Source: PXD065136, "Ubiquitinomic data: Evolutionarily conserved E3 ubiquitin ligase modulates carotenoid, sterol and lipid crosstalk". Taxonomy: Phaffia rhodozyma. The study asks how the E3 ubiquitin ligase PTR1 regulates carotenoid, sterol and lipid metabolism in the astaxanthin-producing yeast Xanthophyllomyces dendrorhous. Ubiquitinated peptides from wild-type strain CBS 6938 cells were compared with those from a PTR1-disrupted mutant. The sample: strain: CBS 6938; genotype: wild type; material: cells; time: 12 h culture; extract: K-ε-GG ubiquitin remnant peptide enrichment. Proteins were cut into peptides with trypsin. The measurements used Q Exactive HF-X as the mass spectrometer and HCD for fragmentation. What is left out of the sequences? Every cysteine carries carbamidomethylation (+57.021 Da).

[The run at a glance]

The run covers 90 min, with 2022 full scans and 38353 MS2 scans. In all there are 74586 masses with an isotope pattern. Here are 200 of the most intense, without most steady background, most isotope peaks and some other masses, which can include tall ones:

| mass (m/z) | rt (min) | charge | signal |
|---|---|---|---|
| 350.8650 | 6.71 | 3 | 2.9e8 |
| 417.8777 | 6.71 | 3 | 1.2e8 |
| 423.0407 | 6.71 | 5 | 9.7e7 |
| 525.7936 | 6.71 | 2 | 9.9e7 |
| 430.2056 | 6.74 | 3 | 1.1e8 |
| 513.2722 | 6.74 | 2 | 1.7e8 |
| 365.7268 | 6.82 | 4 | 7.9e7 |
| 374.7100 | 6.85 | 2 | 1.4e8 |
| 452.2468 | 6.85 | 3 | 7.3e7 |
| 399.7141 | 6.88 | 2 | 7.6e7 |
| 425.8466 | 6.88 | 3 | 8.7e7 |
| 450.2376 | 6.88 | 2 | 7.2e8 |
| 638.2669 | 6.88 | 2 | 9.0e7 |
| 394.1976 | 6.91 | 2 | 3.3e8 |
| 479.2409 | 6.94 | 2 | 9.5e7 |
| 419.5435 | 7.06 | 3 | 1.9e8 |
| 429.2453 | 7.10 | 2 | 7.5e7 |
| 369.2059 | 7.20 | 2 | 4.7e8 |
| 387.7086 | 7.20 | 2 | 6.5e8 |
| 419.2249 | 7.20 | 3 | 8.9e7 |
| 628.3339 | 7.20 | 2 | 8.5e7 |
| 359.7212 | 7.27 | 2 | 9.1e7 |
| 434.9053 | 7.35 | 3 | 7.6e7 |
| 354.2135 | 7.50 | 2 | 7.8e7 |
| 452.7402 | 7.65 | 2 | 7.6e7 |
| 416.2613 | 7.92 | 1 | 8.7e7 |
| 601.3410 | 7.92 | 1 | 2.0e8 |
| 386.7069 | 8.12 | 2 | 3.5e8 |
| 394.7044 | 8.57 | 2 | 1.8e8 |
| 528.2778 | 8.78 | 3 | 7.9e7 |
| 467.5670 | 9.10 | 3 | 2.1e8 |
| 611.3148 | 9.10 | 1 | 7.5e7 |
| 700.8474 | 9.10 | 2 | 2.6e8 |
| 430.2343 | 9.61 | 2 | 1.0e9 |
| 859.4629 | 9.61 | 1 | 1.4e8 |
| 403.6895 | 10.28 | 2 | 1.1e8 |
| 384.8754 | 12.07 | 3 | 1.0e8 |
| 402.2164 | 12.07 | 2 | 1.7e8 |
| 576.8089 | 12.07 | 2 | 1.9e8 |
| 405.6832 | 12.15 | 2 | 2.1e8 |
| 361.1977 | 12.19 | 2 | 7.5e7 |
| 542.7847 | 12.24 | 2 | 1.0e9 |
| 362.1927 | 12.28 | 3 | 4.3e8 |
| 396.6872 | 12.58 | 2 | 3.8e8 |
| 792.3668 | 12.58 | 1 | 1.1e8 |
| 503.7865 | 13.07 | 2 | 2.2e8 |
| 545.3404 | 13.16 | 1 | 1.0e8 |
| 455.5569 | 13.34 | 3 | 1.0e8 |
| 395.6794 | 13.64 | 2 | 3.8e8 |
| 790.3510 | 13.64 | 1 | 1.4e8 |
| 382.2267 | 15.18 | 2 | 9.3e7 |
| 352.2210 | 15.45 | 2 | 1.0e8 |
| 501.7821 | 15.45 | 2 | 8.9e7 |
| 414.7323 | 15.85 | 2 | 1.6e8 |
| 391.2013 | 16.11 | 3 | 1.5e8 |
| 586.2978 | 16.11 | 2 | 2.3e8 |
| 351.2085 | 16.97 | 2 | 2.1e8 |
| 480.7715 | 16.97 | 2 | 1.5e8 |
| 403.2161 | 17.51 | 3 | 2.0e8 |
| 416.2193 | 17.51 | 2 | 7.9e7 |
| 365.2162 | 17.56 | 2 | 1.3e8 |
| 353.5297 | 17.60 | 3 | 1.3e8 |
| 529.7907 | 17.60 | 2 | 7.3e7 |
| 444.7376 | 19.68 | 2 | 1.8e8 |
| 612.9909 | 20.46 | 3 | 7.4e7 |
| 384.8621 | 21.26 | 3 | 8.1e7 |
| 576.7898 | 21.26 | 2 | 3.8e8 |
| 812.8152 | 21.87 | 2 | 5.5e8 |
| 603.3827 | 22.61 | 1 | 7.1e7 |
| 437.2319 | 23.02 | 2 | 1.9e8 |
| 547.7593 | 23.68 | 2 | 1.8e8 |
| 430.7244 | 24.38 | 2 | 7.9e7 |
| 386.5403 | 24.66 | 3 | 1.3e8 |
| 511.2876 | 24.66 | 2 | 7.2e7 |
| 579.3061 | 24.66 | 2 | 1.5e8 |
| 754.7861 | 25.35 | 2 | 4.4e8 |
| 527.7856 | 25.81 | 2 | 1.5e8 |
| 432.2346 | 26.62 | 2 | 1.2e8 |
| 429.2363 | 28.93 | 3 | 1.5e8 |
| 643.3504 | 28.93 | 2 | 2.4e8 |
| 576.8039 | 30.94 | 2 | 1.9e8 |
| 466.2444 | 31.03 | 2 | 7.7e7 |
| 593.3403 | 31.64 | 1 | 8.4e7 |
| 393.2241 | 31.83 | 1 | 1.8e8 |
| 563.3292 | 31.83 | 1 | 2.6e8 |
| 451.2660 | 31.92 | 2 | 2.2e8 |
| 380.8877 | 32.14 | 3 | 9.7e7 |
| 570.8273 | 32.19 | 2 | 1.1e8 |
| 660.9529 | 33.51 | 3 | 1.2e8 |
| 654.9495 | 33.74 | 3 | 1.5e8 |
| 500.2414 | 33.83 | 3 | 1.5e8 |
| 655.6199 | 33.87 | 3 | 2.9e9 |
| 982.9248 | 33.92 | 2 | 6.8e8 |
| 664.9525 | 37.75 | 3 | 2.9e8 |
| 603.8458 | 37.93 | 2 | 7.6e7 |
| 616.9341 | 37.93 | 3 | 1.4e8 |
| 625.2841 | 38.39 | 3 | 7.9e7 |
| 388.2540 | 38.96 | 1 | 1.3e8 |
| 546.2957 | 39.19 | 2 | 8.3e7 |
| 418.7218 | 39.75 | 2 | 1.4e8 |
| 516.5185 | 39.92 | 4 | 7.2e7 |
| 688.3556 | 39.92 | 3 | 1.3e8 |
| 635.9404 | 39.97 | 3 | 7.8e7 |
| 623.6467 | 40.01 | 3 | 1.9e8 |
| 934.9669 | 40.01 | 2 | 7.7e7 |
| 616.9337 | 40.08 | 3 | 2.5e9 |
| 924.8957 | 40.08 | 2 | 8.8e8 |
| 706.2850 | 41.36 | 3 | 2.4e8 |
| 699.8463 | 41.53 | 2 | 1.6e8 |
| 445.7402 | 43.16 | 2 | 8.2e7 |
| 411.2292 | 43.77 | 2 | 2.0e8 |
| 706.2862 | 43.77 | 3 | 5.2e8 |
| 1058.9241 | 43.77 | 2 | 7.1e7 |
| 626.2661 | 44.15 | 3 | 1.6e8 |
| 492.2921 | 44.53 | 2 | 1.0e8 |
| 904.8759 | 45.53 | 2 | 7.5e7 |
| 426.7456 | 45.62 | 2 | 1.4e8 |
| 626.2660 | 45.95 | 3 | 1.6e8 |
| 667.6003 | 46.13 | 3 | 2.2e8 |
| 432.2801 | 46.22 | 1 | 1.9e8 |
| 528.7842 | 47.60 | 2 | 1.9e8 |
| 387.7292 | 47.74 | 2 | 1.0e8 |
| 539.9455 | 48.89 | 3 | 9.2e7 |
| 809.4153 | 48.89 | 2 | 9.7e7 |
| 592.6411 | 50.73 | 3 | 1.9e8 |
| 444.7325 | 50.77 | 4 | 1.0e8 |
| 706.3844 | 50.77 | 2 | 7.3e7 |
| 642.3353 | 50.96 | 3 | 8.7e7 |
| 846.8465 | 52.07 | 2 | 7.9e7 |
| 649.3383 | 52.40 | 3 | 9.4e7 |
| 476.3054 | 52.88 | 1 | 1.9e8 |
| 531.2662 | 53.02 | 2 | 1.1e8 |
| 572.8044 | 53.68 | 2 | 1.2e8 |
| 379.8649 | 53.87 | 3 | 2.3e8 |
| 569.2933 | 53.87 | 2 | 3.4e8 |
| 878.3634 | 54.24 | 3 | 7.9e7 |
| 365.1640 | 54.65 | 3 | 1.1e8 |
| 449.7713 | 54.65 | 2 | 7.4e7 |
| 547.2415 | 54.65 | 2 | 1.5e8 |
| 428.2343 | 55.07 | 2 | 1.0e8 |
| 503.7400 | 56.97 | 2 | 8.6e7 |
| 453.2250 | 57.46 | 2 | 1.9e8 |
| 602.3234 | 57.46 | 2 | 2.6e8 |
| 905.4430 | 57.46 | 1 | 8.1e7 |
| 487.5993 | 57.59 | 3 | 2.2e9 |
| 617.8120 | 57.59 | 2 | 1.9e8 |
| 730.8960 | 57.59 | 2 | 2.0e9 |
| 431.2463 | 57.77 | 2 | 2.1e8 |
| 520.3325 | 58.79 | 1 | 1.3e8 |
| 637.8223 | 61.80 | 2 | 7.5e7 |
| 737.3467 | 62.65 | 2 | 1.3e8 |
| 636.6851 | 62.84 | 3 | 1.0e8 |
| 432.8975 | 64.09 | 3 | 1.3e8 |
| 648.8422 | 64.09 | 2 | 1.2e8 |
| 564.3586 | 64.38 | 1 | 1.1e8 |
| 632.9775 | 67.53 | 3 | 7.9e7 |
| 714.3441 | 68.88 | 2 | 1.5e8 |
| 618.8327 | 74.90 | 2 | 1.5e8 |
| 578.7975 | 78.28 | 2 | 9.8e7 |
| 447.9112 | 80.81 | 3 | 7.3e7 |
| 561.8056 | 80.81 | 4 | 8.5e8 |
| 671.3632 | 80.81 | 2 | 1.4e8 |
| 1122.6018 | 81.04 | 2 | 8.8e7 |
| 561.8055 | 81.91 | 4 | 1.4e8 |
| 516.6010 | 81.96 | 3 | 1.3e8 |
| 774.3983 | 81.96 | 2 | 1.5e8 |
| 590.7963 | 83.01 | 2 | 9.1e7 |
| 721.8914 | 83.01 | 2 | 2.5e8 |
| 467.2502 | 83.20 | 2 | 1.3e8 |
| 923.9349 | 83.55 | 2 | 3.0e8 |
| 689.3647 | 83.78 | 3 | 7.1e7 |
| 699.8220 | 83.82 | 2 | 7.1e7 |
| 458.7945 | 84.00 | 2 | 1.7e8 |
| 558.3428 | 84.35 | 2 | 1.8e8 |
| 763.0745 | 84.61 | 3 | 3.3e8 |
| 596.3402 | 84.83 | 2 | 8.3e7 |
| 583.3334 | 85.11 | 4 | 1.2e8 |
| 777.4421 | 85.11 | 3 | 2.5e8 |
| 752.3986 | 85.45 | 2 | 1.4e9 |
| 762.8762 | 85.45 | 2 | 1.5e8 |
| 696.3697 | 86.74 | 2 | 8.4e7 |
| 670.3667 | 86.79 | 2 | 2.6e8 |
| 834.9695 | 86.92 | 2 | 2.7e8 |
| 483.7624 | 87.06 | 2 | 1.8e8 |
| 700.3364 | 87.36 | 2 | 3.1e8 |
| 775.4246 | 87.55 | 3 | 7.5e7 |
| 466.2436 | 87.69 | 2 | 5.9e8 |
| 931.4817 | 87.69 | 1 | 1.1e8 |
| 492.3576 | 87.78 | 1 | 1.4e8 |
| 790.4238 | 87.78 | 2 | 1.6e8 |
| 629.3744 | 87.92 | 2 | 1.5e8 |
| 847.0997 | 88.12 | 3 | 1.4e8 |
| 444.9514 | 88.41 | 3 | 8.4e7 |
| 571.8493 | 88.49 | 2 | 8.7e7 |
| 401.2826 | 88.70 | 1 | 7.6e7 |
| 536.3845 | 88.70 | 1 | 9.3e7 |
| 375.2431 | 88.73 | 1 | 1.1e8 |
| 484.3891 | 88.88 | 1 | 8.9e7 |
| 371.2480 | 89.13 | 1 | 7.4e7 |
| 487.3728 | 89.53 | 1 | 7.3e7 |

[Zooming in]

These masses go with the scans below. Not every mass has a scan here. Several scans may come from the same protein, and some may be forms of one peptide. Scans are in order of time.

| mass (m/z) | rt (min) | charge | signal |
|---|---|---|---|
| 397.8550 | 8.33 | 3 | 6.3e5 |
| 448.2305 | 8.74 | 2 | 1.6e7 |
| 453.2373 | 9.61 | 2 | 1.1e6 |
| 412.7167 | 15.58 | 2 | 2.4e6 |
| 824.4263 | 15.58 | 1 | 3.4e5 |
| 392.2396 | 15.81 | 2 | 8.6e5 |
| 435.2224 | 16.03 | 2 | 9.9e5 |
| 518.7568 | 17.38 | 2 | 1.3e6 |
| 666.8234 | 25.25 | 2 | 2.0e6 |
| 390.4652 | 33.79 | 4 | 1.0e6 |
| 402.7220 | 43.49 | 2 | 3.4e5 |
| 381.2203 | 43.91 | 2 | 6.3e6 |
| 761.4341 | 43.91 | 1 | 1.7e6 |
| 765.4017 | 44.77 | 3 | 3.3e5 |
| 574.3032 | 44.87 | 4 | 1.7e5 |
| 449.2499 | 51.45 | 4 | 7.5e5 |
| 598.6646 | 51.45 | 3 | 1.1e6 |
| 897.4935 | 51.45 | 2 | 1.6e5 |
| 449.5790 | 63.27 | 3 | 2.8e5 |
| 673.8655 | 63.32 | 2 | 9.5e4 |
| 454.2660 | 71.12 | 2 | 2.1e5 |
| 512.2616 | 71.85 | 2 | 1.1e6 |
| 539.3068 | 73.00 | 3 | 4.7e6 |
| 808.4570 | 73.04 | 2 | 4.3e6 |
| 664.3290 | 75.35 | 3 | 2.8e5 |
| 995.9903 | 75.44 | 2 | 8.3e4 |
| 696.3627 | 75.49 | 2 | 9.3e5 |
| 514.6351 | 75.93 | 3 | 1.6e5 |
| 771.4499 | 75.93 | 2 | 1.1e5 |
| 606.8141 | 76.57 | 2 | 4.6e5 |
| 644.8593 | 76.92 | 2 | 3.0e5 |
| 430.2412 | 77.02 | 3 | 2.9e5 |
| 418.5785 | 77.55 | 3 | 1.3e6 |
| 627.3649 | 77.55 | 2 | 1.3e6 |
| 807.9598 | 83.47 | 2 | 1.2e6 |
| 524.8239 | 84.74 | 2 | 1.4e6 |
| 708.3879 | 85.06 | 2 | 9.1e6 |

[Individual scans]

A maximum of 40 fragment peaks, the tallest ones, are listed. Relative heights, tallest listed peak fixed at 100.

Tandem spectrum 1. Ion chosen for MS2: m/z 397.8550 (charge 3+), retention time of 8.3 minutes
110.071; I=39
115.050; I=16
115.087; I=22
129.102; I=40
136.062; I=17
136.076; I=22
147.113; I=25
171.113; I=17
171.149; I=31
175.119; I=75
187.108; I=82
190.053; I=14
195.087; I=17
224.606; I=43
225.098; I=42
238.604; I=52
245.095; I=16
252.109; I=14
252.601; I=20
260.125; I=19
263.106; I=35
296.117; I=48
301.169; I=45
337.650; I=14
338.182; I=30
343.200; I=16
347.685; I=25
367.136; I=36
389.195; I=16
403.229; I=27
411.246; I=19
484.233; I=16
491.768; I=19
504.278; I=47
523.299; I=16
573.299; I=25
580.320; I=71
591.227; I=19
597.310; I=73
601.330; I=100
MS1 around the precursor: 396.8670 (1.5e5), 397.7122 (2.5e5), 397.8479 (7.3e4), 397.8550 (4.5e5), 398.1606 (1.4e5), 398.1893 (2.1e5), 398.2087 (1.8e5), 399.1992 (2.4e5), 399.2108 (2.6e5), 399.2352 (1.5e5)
Marked peaks:
601.330 y(5)
175.119 y(1)
238.604 b(5)^2+
296.117 b(6)^2+
504.278 y(4)
301.169 y(5)^2+
225.098 b(2)
110.071 imm(H)
367.136 int GGHD
403.229 y(3)
591.227 b(6)
484.233 y(9)^2+
252.109 int HGG
Suggested sequence: SHGGHDPTIDR
P(correct): 0.99
Close rivals: none
Protein: S-adenosylmethionine decarboxylase (A0A0F7SXR5, Phaffia rhodozyma)

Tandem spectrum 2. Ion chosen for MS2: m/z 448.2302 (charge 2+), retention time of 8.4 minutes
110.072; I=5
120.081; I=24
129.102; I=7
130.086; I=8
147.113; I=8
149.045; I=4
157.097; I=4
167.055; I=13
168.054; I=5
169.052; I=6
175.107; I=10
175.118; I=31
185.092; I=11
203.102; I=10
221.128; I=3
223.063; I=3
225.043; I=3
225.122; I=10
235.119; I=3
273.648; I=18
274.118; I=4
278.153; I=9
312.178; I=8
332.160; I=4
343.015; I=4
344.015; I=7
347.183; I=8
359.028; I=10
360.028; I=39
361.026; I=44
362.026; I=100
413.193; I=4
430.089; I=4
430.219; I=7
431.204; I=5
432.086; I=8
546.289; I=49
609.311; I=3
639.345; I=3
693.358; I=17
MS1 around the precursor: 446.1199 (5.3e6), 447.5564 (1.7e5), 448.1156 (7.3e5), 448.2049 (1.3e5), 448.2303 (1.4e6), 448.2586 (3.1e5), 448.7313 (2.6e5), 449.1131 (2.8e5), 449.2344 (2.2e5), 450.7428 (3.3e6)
Marked peaks:
546.289 y(4)
175.118 y(1)
120.081 imm(F)
273.648 y(4)^2+
693.358 y(5)
185.092 b(2)-18
203.102 b(2)
175.107 a(2)
312.178 y(2)
347.183 y(5)^2+
110.072 imm(H)
332.160 b(3)-18
Suggested sequence: TTFPHHR
P(correct): 0.60
Close rivals: something unlisted (0.40)
Protein: Amine oxidase (A0A0F7SMR5, Phaffia rhodozyma), if the peptide is right

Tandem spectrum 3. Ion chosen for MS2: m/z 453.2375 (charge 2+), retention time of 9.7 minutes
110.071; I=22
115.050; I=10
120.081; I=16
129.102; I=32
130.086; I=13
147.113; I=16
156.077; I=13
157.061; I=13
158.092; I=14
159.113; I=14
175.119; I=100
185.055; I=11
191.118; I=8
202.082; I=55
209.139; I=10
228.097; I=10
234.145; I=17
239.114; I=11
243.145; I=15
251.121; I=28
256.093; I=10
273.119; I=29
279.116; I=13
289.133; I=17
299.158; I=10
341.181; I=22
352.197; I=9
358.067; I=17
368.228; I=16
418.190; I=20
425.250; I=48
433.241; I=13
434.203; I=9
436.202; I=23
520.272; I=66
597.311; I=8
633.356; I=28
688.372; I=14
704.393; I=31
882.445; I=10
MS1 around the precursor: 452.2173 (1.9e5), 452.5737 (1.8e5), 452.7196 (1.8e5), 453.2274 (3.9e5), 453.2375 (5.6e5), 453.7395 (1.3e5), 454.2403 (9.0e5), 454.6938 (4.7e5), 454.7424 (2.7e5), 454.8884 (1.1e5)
Marked peaks:
520.272 y(5)
202.082 b(2)
129.102 y(1)-18
704.393 y(7)
273.119 b(3)
633.356 y(6)
234.145 y(2)
147.113 y(1)
130.086 y(1)-17
433.241 y(4)
185.055 b(2)-17
256.093 b(3)-17
Suggested sequence: SNALSAQSK
P(correct): 0.99
Close rivals: none
Protein: Synaptobrevin homolog YKT6 (A0A0F7SPF2, Phaffia rhodozyma)

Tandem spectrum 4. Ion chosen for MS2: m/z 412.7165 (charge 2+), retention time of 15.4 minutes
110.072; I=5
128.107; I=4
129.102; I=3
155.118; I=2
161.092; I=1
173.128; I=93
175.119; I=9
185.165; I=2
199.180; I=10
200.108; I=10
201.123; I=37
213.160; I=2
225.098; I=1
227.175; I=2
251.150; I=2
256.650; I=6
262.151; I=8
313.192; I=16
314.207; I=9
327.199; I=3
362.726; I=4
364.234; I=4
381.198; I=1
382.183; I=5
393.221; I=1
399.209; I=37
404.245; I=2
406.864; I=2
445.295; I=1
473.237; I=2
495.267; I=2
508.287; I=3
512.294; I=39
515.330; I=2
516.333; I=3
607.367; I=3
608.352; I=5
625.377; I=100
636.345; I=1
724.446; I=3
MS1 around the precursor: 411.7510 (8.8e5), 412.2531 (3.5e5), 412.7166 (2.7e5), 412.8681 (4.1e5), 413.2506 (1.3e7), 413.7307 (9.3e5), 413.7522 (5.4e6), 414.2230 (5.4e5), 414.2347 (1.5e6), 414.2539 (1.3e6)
Marked peaks:
175.119 y(1)
508.287 y(4)
636.345 y(5)
161.092 a(2)
Suggested sequence: TSQGIYR
P(correct): 0.90
Close rivals: none
Protein: S-adenosylmethionine decarboxylase (A0A0F7SXR5, Phaffia rhodozyma)

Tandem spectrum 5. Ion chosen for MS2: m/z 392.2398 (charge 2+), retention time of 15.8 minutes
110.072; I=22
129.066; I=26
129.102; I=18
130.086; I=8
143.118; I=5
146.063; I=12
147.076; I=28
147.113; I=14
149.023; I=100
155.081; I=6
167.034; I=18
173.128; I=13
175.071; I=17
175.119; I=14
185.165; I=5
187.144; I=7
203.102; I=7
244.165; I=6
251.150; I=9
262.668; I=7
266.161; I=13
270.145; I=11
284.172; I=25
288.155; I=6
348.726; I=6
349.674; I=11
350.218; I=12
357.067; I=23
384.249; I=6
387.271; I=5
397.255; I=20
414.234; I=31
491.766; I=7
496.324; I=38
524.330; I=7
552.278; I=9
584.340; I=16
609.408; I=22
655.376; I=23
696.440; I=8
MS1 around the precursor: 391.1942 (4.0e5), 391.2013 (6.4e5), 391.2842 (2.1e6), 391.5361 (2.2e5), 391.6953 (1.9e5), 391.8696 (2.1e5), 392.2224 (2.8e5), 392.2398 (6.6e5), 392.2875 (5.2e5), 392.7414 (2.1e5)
Marked peaks:
496.324 y(4)
147.076 a(2)
284.172 y(2)
609.408 y(5)
110.072 imm(H)
397.255 y(3)
129.102 y(1)-18
175.071 b(2)
147.113 y(1)
266.161 y(2)-18
350.218 int VLH
270.145 b(3)-18
130.086 y(1)-17
696.440 y(6)
288.155 b(3)
348.726 y(6)^2+
Suggested sequence: SSIVLHK
P(correct): 0.99
Close rivals: none
Protein: S-adenosylmethionine decarboxylase (A0A0F7SXR5, Phaffia rhodozyma)

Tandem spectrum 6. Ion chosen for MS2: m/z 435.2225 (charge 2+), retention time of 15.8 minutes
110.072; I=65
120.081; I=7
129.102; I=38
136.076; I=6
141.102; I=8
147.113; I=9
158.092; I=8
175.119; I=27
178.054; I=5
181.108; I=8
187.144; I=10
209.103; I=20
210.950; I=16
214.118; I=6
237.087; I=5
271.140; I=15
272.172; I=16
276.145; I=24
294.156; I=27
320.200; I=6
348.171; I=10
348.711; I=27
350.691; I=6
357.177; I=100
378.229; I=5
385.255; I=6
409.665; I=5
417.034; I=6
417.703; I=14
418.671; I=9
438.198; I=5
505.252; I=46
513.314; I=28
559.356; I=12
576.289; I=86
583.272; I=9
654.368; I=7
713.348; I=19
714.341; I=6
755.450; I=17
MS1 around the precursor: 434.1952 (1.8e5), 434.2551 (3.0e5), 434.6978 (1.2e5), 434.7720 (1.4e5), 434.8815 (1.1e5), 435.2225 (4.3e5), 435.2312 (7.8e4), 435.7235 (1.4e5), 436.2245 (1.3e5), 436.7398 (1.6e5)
Marked peaks:
357.177 y(6)^2+
576.289 y(5)
110.072 imm(H)
505.252 y(4)
129.102 a(2)
175.119 y(1)
294.156 b(3)
276.145 b(3)-18
209.103 int HA
713.348 y(6)
181.108 int HA-28
158.092 y(1)-17
Suggested sequence: GVHASGWR
P(correct): 0.98
Close rivals: none
Protein: S-adenosylmethionine decarboxylase (A0A0F7SXR5, Phaffia rhodozyma)

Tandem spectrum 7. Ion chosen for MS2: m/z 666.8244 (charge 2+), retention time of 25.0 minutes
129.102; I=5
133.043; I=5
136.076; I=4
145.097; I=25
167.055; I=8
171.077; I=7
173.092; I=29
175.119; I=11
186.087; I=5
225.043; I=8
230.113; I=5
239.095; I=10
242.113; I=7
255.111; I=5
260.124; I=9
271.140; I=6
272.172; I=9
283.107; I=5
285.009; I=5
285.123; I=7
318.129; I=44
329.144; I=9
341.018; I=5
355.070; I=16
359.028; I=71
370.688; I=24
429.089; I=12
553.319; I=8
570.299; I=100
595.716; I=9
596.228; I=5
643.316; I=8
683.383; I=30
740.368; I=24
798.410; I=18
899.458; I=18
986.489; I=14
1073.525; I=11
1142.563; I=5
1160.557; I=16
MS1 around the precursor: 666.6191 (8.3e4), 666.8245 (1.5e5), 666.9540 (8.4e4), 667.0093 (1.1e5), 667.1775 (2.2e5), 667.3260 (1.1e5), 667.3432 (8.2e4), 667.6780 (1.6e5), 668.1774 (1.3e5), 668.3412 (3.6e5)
Marked peaks:
570.299 y(5)
683.383 y(6)
173.092 b(2)
145.097 a(2)
798.410 y(7)
899.458 y(8)
1160.557 y(11)
986.489 y(9)
175.119 y(1)
1073.525 y(10)
329.144 b(4)-18
260.124 b(3)
272.172 y(2)
242.113 b(3)-18
Suggested sequence: TASSSTDIPSNPR
P(correct): 0.99
Close rivals: none
Protein: Prefoldin subunit 3 (A0A0F7ST47, Phaffia rhodozyma)

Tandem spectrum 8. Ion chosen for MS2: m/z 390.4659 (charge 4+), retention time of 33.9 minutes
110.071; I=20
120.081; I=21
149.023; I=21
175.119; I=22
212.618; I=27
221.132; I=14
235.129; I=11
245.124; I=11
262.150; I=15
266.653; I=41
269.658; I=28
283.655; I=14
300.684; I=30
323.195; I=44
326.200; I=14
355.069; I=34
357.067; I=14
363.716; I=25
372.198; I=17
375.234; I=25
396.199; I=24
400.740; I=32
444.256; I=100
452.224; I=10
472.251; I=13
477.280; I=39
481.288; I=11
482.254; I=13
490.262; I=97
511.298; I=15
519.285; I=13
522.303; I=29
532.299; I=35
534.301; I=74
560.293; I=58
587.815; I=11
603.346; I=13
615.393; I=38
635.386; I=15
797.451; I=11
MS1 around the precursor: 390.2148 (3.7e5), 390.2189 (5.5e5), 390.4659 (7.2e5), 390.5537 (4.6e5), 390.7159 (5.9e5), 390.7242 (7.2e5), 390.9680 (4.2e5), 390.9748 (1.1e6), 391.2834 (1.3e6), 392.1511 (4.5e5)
Marked peaks:
522.303 y(4)
375.234 y(3)
175.119 y(1)
120.081 imm(F)
110.071 imm(H)
635.386 y(5)
482.254 y(12)^3+
519.285 y(8)^2+
587.815 y(9)^2+
Suggested sequence: IAAQHHQHLFSLR via the M+1 peak
P(correct): 0.95
Close rivals: none
Protein: Amine oxidase (A0A0F7SMR5, Phaffia rhodozyma)

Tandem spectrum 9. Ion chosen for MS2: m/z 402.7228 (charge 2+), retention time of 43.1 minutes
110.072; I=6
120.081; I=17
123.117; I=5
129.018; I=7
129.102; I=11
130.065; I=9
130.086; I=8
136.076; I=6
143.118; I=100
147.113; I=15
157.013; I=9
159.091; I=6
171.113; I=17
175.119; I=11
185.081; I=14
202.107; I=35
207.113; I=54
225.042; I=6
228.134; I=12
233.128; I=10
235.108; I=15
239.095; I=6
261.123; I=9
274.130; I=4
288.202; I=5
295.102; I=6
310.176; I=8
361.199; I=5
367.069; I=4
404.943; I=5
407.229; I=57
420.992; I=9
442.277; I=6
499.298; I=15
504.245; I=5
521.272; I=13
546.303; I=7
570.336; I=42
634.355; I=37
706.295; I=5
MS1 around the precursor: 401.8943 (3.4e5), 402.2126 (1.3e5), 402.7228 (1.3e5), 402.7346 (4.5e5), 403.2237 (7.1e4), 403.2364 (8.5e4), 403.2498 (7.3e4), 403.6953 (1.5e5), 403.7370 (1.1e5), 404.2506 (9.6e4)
Marked peaks:
207.113 a(2)
570.336 y(6)
120.081 imm(F)
499.298 y(5)
235.108 b(2)
175.119 y(1)
442.277 y(4)
Suggested sequence: SFAGPLGR
P(correct): 0.80
Close rivals: something unlisted (0.20)
Protein: Ste ste11 protein kinase (A0A0F7SXT3, Phaffia rhodozyma), if the peptide is right

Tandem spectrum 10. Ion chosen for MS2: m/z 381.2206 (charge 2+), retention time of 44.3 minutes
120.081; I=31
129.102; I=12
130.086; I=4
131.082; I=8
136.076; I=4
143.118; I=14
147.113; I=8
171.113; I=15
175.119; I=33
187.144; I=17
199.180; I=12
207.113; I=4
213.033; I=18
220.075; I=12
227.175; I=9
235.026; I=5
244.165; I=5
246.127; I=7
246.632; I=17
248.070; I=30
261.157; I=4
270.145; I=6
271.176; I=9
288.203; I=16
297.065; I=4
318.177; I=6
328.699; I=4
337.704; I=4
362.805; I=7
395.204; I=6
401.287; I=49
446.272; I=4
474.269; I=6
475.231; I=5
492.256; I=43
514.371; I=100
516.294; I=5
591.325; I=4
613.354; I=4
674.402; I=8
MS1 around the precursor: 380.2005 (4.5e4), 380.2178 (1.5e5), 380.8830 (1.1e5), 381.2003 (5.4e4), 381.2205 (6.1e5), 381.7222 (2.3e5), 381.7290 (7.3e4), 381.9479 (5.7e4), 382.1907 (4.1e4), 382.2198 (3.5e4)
Marked peaks:
492.256 y(4)
175.119 y(1)
246.632 y(4)^2+
171.113 b(2)
143.118 a(2)
395.204 y(3)
475.231 y(4)-17
591.325 y(5)
136.076 imm(Y)
Suggested sequence: GLVPGYR
P(correct): 0.95
Close rivals: none
Protein: S-adenosylmethionine decarboxylase (A0A0F7SXR5, Phaffia rhodozyma)

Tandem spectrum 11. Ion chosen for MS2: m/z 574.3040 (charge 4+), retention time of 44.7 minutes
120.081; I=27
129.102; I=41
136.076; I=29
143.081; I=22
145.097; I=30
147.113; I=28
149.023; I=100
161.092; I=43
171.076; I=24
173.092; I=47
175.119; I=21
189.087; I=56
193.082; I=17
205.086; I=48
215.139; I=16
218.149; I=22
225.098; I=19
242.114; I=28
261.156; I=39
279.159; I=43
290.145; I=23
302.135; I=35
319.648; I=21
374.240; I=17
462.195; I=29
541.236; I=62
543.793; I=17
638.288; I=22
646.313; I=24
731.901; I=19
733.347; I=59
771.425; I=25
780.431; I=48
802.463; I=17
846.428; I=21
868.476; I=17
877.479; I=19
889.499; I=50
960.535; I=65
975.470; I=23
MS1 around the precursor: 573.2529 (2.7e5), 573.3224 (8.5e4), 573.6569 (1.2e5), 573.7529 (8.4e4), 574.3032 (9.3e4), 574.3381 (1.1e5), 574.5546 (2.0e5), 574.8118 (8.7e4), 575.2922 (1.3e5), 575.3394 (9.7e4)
Marked peaks:
541.236 b(5)
189.087 b(2)
780.431 y(14)^2+
161.092 a(2)
129.102 y(1)-18
261.156 y(2)
147.113 y(1)
120.081 imm(F)
771.425 y(14)-18^2+
171.076 b(2)-18
638.288 b(6)
319.648 b(6)^2+
877.479 y(16)^2+
731.901 y(13)^2+
374.240 y(3)
868.476 y(16)-18^2+
Suggested sequence: TSSHQPPPTFRPQATTSVINK
P(correct): 0.90
Close rivals: none
Protein: Chromo domain/shadow (A0A0F7SIJ7, Phaffia rhodozyma)

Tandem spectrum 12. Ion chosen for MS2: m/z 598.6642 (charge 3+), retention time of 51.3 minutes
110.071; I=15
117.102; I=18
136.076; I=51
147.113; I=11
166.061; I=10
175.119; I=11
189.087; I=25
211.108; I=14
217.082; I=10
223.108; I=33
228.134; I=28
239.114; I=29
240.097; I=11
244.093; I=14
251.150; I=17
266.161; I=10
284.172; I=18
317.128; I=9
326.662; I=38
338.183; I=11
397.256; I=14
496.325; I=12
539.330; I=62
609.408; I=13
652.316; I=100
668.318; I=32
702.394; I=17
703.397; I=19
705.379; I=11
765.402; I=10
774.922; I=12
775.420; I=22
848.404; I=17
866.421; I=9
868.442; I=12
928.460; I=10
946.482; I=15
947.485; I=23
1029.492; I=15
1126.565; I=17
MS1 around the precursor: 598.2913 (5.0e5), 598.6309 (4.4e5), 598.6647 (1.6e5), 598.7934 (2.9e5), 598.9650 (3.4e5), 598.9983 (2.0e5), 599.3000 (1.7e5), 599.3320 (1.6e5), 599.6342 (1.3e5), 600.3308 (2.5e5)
Marked peaks:
228.134 b(2)
775.420 y(12)-17^2+
284.172 y(2)
110.071 imm(H)
397.256 y(3)
211.108 b(2)-17
609.408 y(5)
496.325 y(4)
774.922 y(12)-18^2+
338.183 b(3)-18
147.113 y(1)
266.161 y(2)-18
Suggested sequence: VQQELDETK[+114.0429]IVLHK
P(correct): 0.90
Close rivals: none
Protein: Synaptobrevin homolog YKT6 (A0A0F7SPF2, Phaffia rhodozyma)
Likely interfering peptide: THVGCIPTYLPGHGER (3+), giving y(1) 175.119, b(2) 239.114, y(6) 652.316, b(6) 668.318, y(7) 765.402, b(8) 866.421, y(8) 928.460, y(10) 1126.565

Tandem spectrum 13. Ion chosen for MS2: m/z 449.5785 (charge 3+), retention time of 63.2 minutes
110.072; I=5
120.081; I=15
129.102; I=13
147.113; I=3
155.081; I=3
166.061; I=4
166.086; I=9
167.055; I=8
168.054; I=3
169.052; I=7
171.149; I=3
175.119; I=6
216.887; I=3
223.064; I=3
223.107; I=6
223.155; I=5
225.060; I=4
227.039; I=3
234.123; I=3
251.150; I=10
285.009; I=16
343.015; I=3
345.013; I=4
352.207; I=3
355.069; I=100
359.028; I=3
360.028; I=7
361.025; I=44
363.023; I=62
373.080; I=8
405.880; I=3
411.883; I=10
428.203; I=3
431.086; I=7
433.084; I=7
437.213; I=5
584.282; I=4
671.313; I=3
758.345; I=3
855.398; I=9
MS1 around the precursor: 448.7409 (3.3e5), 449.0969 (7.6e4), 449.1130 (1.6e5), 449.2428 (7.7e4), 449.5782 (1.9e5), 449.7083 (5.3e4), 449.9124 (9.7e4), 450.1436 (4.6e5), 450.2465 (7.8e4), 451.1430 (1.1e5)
Marked peaks:
120.081 imm(F)
411.883 y(10)^3+
251.150 b(2)
855.398 y(7)
175.119 y(1)
437.213 y(3)
110.072 imm(H)
223.155 a(2)
584.282 y(4)
428.203 y(7)^2+
671.313 y(5)
758.345 y(6)
Suggested sequence: LHLKPSSFFDR
P(correct): 0.99
Close rivals: none
Protein: Amine oxidase (A0A0F7SMR5, Phaffia rhodozyma)

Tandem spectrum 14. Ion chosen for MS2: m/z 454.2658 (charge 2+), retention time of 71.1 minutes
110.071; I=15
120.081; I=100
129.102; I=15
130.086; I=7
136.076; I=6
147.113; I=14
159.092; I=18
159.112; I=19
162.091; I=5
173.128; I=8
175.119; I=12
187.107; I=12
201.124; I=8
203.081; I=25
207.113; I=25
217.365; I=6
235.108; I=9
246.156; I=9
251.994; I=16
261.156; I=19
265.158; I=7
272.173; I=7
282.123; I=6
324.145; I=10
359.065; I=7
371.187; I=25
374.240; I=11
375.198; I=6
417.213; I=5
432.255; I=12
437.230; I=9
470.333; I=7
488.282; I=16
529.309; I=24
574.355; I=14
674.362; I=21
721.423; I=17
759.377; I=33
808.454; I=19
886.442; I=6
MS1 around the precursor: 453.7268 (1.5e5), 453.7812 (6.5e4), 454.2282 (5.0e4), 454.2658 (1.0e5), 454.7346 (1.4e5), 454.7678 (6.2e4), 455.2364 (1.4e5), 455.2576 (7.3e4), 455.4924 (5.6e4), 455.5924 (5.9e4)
Marked peaks:
120.081 imm(F)
159.112 a(2)
261.156 y(2)
808.454 y(7)
721.423 y(6)
129.102 y(1)-18
147.113 y(1)
574.355 y(5)
187.107 b(2)
374.240 y(3)
130.086 y(1)-17
Suggested sequence: VSFSLLNK
P(correct): 0.99
Close rivals: none
Protein: Synaptobrevin homolog YKT6 (A0A0F7SPF2, Phaffia rhodozyma)

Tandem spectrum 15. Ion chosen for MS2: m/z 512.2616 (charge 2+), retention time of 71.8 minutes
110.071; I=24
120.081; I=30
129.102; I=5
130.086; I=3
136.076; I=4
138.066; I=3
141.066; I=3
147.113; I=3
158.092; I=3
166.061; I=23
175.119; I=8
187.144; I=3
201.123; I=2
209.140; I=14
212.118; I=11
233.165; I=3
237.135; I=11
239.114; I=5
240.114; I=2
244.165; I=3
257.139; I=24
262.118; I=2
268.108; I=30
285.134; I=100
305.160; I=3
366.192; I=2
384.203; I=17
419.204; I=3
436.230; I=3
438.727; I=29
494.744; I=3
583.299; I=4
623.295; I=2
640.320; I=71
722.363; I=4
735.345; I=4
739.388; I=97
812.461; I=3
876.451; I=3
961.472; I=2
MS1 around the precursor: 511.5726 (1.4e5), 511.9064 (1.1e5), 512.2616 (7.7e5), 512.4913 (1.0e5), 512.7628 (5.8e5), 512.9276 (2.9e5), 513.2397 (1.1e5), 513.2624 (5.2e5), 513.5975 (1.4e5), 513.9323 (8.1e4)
Marked peaks:
285.134 b(2)
739.388 y(6)
640.320 y(5)
120.081 imm(F)
438.727 y(7)^2+
110.071 imm(H)
257.139 a(2)
384.203 b(3)
209.140 int HV-28
237.135 int HV
175.119 y(1)
583.299 y(4)
722.363 y(6)-17
158.092 y(1)-17
876.451 y(7)
419.204 y(3)-17
436.230 y(3)
305.160 y(2)-17
623.295 y(5)-17
366.192 b(3)-18
262.118 int FN
Suggested sequence: FHVGFNFR
P(correct): 0.99
Close rivals: none
Protein: Amine oxidase (A0A0F7SMR5, Phaffia rhodozyma)

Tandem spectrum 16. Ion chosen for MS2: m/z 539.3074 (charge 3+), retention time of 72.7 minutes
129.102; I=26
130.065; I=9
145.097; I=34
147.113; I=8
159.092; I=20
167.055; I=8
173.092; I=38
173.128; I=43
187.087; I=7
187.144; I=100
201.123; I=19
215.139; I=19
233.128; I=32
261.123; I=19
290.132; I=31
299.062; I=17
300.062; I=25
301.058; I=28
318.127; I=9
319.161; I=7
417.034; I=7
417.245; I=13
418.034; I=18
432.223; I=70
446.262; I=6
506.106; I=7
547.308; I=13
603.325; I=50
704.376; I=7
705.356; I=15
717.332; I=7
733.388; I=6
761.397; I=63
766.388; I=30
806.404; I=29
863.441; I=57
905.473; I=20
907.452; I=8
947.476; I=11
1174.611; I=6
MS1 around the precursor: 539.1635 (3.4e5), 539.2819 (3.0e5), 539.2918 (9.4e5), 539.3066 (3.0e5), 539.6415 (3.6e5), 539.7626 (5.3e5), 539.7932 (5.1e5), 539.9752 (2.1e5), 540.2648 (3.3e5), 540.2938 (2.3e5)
Marked peaks:
173.128 a(2)
129.102 y(1)-18
159.092 imm(W)
201.123 b(2)
547.308 y(5)
147.113 y(1)
907.452 y(8)
446.262 y(4)
1174.611 y(11)
733.388 y(6)
Suggested sequence: TVLKPAVSSWTALDK
P(correct): 0.90
Close rivals: none
Protein: Amine oxidase (A0A0F7SMR5, Phaffia rhodozyma)
Likely interfering peptide: TLPYWGNVK (2+), giving b(2) 215.139, y(4) 417.245, y(5) 603.325, y(6) 766.388, y(7) 863.441

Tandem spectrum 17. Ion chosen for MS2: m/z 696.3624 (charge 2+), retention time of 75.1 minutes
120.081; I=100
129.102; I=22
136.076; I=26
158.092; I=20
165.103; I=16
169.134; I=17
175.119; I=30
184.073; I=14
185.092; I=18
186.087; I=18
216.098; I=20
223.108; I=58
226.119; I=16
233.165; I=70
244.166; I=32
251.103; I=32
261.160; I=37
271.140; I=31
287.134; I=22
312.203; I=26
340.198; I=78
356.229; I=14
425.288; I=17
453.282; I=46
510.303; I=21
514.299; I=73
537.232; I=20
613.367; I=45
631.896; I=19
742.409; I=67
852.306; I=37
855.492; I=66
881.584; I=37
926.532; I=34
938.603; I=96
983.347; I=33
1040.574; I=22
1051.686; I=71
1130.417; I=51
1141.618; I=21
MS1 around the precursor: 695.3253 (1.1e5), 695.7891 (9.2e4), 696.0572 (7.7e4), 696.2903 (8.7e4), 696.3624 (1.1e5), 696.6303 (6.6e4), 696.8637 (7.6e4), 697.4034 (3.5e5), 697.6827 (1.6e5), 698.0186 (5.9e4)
Marked peaks:
514.299 y(4)
742.409 y(6)
855.492 y(7)
223.108 a(2)
613.367 y(5)
926.532 y(8)
251.103 b(2)
175.119 y(1)
136.076 imm(Y)
287.134 y(2)-17
1040.574 y(9)
1141.618 y(10)
158.092 y(1)-17
537.232 b(5)
Suggested sequence: SYTNALEVPLER
P(correct): 0.99
Close rivals: none
Protein: Amine oxidase (A0A0F7SMR5, Phaffia rhodozyma)

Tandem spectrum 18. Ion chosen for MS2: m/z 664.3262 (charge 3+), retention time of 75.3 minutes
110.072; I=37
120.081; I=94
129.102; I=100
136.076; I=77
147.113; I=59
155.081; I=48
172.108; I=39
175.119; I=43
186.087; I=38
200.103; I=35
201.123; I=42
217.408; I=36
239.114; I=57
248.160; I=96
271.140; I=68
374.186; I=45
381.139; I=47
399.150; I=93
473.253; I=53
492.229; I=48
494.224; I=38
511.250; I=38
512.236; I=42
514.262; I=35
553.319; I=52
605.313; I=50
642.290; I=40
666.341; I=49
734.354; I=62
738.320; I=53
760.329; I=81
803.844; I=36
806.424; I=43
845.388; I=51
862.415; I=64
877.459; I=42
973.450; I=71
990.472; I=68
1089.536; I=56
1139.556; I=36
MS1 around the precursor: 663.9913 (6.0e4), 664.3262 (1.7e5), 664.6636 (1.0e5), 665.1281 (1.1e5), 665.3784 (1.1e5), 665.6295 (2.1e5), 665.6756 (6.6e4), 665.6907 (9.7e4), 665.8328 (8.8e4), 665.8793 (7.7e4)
Marked peaks:
129.102 y(1)-18
248.160 y(2)
399.150 b(4)-17
973.450 y(8)-17
990.472 y(8)
862.415 y(7)
734.354 y(6)
147.113 y(1)
1089.536 y(9)
473.253 int MK[+114.0429]V
845.388 y(7)-17
605.313 y(5)
666.341 y(10)^2+
492.229 y(4)
374.186 int MK[+114.0429]
512.236 b(5)-17
642.290 b(6)-18
172.108 a(2)
511.250 b(5)-18
200.103 b(2)
Suggested sequence: QADTIMK[+114.0429]VQQELDETK
P(correct): 0.90
Close rivals: none
Protein: Synaptobrevin homolog YKT6 (A0A0F7SPF2, Phaffia rhodozyma)

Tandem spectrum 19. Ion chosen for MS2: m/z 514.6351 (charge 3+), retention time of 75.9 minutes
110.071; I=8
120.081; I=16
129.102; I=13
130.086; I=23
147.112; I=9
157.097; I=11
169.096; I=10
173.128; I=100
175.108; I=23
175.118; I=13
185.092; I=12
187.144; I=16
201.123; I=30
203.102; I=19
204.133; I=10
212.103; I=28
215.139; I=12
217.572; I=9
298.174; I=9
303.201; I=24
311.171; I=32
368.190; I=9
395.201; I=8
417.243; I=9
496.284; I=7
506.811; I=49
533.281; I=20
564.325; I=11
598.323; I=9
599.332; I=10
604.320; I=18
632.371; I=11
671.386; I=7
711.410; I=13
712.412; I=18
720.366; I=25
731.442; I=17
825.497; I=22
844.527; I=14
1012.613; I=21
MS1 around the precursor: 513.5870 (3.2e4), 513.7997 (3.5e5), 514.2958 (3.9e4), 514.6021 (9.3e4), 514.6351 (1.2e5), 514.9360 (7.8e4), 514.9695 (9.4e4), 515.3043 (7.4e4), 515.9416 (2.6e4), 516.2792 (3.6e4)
Marked peaks:
173.128 a(2)
506.811 y(9)^2+
201.123 b(2)
1012.613 y(9)
712.412 y(13)-17^2+
731.442 y(6)
187.144 int LT-28
844.527 y(7)
175.118 y(1)
215.139 int LT
564.325 y(10)^2+
632.371 y(5)
169.096 int PA
671.386 y(12)^2+
Suggested sequence: TVLTDPALVDTLKR
P(correct): 0.99
Close rivals: none
Protein: Predicted regulator of the ubiquitin pathway (Contains UAS and UBX domains) (A0A0F7SVK3, Phaffia rhodozyma)

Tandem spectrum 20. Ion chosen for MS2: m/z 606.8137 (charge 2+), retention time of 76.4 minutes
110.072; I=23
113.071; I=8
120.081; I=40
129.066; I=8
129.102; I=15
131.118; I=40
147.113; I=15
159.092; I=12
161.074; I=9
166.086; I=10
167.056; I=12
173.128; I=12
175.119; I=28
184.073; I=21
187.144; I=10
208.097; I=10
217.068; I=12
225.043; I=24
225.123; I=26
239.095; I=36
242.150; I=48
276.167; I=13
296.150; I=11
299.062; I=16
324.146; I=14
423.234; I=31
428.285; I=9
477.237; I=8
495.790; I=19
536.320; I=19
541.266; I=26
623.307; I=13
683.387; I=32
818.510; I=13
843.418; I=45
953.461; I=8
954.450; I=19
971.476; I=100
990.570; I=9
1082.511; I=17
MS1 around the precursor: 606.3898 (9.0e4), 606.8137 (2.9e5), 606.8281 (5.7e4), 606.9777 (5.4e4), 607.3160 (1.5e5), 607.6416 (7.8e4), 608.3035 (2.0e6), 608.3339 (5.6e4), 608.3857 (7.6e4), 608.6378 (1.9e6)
Marked peaks:
971.476 y(7)
242.150 b(2)
843.418 y(6)
120.081 imm(F)
683.387 y(5)
423.234 y(3)
175.119 y(1)
541.266 y(8)-18^2+
225.123 b(2)-17
954.450 y(7)-17
536.320 y(4)
1082.511 y(8)-17
276.167 y(2)
953.461 y(7)-18
477.237 y(7)-18^2+
Suggested sequence: LQQCFLFTR
P(correct): 0.99
Close rivals: none
Protein: Amine oxidase (A0A0F7SMR5, Phaffia rhodozyma)

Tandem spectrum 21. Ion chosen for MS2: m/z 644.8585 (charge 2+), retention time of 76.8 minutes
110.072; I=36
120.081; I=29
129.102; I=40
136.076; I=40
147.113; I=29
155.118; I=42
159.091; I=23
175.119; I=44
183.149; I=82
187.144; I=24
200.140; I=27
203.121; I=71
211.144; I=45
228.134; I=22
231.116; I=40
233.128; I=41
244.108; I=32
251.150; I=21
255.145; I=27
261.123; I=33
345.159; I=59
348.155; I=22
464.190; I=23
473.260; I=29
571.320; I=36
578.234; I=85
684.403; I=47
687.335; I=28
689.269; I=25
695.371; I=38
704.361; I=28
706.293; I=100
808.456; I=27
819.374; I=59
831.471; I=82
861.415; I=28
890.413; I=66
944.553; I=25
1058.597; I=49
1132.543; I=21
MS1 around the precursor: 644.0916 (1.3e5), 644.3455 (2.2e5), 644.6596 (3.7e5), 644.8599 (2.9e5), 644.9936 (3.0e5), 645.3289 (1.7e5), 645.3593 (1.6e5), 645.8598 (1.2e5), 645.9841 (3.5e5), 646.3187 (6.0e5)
Marked peaks:
831.471 y(7)
203.121 a(2)
345.159 b(3)
1058.597 y(9)
684.403 y(6)
231.116 b(2)
129.102 y(1)-18
571.320 y(5)
110.072 imm(H)
120.081 imm(F)
147.113 y(1)
944.553 y(8)
Suggested sequence: VMNLFLSSHIK
P(correct): 0.99
Close rivals: none
Protein: S-adenosylmethionine decarboxylase (A0A0F7SXR5, Phaffia rhodozyma)

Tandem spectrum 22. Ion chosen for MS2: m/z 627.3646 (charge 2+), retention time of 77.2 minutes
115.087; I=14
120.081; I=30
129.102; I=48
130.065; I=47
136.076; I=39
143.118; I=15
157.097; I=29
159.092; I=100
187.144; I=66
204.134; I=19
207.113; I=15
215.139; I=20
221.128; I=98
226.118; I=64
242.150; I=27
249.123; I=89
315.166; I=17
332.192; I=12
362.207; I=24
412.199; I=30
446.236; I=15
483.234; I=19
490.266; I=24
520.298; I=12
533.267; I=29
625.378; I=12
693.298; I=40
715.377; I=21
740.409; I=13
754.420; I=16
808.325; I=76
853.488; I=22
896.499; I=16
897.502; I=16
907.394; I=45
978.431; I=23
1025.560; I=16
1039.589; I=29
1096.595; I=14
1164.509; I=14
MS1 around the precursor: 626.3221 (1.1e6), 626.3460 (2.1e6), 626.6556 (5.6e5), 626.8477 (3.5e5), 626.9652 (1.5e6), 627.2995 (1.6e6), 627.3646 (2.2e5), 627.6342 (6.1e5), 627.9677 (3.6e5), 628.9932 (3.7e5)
Marked peaks:
187.144 a(2)
1039.589 y(9)
853.488 y(7)
215.139 b(2)
754.420 y(6)
625.378 y(5)
520.298 y(9)^2+
Suggested sequence: TLSVVEHLISR
P(correct): 0.90
Close rivals: none
Protein: Prefoldin subunit 3 (A0A0F7ST47, Phaffia rhodozyma)

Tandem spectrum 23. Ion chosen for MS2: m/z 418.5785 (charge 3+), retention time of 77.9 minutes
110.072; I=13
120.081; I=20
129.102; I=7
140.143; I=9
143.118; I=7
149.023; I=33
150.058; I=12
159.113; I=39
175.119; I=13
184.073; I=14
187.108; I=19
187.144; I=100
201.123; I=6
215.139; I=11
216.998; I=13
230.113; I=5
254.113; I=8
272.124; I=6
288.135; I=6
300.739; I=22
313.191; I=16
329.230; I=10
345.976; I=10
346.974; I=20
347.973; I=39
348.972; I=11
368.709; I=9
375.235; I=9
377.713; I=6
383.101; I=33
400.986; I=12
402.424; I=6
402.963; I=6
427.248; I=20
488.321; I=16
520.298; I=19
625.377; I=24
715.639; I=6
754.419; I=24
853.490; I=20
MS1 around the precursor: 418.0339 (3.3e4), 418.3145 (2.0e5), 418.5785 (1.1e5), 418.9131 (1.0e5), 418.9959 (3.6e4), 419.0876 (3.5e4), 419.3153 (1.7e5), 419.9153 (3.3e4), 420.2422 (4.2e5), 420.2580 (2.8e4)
Same neutral mass as scan 22, in a different charge state. Recurring here: scan 22's b(2), y(5), y(6), y(7) and y(9)^2+.
Marked peaks:
187.144 a(2)
159.113 int SV-28
625.377 y(5)
754.419 y(6)
853.490 y(7)
427.248 y(7)^2+
187.108 int SV
520.298 y(9)^2+
313.191 y(5)^2+
488.321 y(4)
175.119 y(1)
110.072 imm(H)
215.139 b(2)
375.235 y(3)
368.709 y(6)-18^2+
377.713 y(6)^2+
201.123 int LS
Suggested sequence: TLSVVEHLISR
P(correct): 0.99
Close rivals: none
Protein: Prefoldin subunit 3 (A0A0F7ST47, Phaffia rhodozyma)

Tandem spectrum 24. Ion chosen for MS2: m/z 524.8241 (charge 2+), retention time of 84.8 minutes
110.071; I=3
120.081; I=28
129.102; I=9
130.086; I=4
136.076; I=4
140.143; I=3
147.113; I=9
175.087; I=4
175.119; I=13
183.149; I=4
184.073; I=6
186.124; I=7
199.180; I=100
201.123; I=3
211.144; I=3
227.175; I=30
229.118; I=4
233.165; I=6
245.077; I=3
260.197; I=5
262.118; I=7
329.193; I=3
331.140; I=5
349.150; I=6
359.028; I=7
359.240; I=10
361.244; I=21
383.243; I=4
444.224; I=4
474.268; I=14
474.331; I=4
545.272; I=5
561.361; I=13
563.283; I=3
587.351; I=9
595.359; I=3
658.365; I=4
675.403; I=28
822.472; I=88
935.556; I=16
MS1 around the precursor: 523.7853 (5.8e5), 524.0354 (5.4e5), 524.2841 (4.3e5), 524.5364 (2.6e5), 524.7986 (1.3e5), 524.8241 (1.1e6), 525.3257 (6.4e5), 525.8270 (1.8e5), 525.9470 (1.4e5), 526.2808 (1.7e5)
Marked peaks:
199.180 a(2)
822.472 y(7)
227.175 b(2)
120.081 imm(F)
675.403 y(6)
361.244 y(3)
935.556 y(8)
561.361 y(5)
129.102 y(1)-18
147.113 y(1)
262.118 int FN
349.150 int FNS
260.197 y(2)
331.140 int FNS-18
474.331 y(4)
130.086 y(1)-17
201.123 int SI
Suggested sequence: LLFNSITLK
P(correct): 0.99
Close rivals: none
Protein: Amine oxidase (A0A0F7SMR5, Phaffia rhodozyma)

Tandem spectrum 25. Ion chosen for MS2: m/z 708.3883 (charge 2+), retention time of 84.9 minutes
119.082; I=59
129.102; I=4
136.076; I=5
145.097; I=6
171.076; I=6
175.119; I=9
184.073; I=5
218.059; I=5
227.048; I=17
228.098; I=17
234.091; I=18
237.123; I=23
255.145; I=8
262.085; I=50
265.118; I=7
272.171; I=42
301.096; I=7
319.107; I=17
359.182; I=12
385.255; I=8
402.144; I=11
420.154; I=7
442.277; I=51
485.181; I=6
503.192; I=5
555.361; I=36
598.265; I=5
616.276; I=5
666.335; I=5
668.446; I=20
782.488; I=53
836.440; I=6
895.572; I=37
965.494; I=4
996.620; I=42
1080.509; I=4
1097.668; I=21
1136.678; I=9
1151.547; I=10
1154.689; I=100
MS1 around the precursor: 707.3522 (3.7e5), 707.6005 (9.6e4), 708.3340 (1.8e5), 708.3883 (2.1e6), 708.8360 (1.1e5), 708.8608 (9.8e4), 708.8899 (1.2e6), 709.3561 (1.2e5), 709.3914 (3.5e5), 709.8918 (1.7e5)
Marked peaks:
1154.689 y(11)
782.488 y(7)
442.277 y(4)
262.085 b(2)
996.620 y(9)
272.171 y(2)
895.572 y(8)
555.361 y(5)
1097.668 y(10)
668.446 y(6)
234.091 a(2)
319.107 b(3)
402.144 b(4)-18
1136.678 y(11)-18
175.119 y(1)
255.145 y(2)-17
385.255 y(3)
301.096 b(3)-18
420.154 b(4)
218.059 int CG
503.192 b(5)-18
616.276 b(6)-18
Suggested sequence: TCGTTLNLLGLPR
P(correct): 0.99
Close rivals: none
Protein: S-adenosylmethionine decarboxylase (A0A0F7SXR5, Phaffia rhodozyma)

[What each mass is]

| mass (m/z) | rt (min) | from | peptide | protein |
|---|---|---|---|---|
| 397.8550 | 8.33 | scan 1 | SHGGHDPTIDR | S-adenosylmethionine decarboxylase (A0A0F7SXR5) |
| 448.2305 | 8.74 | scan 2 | TTFPHHR (uncertain) | Amine oxidase (A0A0F7SMR5), if the peptide is right |
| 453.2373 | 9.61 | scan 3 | SNALSAQSK | Synaptobrevin homolog YKT6 (A0A0F7SPF2) |
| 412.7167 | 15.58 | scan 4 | TSQGIYR | S-adenosylmethionine decarboxylase (A0A0F7SXR5) |
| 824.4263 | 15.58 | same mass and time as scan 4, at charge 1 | TSQGIYR | S-adenosylmethionine decarboxylase (A0A0F7SXR5) |
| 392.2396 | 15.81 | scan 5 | SSIVLHK | S-adenosylmethionine decarboxylase (A0A0F7SXR5) |
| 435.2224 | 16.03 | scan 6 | GVHASGWR | S-adenosylmethionine decarboxylase (A0A0F7SXR5) |
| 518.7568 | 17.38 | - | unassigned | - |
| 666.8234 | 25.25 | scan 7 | TASSSTDIPSNPR | Prefoldin subunit 3 (A0A0F7ST47) |
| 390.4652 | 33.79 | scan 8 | IAAQHHQHLFSLR via the M+1 peak | Amine oxidase (A0A0F7SMR5) |
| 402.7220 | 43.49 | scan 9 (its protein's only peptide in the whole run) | SFAGPLGR (uncertain) | Ste ste11 protein kinase (A0A0F7SXT3), if the peptide is right (rests on one peptide) |
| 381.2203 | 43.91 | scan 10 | GLVPGYR | S-adenosylmethionine decarboxylase (A0A0F7SXR5) |
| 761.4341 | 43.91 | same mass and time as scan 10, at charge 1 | GLVPGYR | S-adenosylmethionine decarboxylase (A0A0F7SXR5) |
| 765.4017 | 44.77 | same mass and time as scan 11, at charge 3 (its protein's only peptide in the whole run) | TSSHQPPPTFRPQATTSVINK | Chromo domain/shadow (A0A0F7SIJ7) (rests on one peptide) |
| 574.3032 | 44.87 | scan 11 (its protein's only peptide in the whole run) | TSSHQPPPTFRPQATTSVINK | Chromo domain/shadow (A0A0F7SIJ7) (rests on one peptide) |
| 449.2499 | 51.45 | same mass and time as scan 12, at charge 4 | VQQELDETK[+114.0429]IVLHK | Synaptobrevin homolog YKT6 (A0A0F7SPF2) |
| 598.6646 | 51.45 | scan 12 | VQQELDETK[+114.0429]IVLHK | Synaptobrevin homolog YKT6 (A0A0F7SPF2) |
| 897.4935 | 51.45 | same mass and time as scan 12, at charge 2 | VQQELDETK[+114.0429]IVLHK | Synaptobrevin homolog YKT6 (A0A0F7SPF2) |
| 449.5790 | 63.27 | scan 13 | LHLKPSSFFDR | Amine oxidase (A0A0F7SMR5) |
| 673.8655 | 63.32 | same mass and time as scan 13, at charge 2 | LHLKPSSFFDR | Amine oxidase (A0A0F7SMR5) |
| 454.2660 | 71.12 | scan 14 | VSFSLLNK | Synaptobrevin homolog YKT6 (A0A0F7SPF2) |
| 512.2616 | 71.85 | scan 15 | FHVGFNFR | Amine oxidase (A0A0F7SMR5) |
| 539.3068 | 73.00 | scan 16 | TVLKPAVSSWTALDK | Amine oxidase (A0A0F7SMR5) |
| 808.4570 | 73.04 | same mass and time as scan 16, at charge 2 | TVLKPAVSSWTALDK | Amine oxidase (A0A0F7SMR5) |
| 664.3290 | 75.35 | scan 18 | QADTIMK[+114.0429]VQQELDETK | Synaptobrevin homolog YKT6 (A0A0F7SPF2) |
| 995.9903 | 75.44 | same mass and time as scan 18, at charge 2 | QADTIMK[+114.0429]VQQELDETK | Synaptobrevin homolog YKT6 (A0A0F7SPF2) |
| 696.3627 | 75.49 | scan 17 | SYTNALEVPLER | Amine oxidase (A0A0F7SMR5) |
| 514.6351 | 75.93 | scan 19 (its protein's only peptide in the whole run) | TVLTDPALVDTLKR | Predicted regulator of the ubiquitin pathway (Contains UAS and UBX domains) (A0A0F7SVK3) (rests on one peptide) |
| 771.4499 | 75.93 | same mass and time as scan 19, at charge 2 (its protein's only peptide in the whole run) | TVLTDPALVDTLKR | Predicted regulator of the ubiquitin pathway (Contains UAS and UBX domains) (A0A0F7SVK3) (rests on one peptide) |
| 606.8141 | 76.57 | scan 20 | LQQCFLFTR | Amine oxidase (A0A0F7SMR5) |
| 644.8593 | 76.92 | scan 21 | VMNLFLSSHIK | S-adenosylmethionine decarboxylase (A0A0F7SXR5) |
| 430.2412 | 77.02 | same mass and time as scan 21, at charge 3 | VMNLFLSSHIK | S-adenosylmethionine decarboxylase (A0A0F7SXR5) |
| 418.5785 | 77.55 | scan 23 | TLSVVEHLISR | Prefoldin subunit 3 (A0A0F7ST47) |
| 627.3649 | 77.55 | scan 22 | TLSVVEHLISR | Prefoldin subunit 3 (A0A0F7ST47) |
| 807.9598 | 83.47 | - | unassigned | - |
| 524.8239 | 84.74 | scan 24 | LLFNSITLK | Amine oxidase (A0A0F7SMR5) |
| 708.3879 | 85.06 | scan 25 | TCGTTLNLLGLPR | S-adenosylmethionine decarboxylase (A0A0F7SXR5) |

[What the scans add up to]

- Scans 1, 4, 5, 6, 10, 21 and 25: 7 peptides of S-adenosylmethionine decarboxylase (A0A0F7SXR5, Phaffia rhodozyma). These scans cover residues 108-120, 152-159, 481-487, 907-917, 1037-1043, 1055-1065 and 1195-1201 of its 1496 residues.
- Scans 3, 12, 14 and 18: 4 peptides of Synaptobrevin homolog YKT6 (A0A0F7SPF2, Phaffia rhodozyma). These scans cover residues 89-96, 127-147 and 166-174 of its 190 residues.
- Scans 7, 22 and 23: 2 peptides of Prefoldin subunit 3 (A0A0F7ST47, Phaffia rhodozyma). These scans cover residues 6-18 and 78-88 of its 221 residues.
- Scans 8, 13, 15, 16, 17, 20 and 24: 7 peptides of Amine oxidase (A0A0F7SMR5, Phaffia rhodozyma). These scans cover residues 41-61, 121-135, 191-199, 307-314, 492-504 and 681-691 of its 730 residues. Scan 2 may belong here too.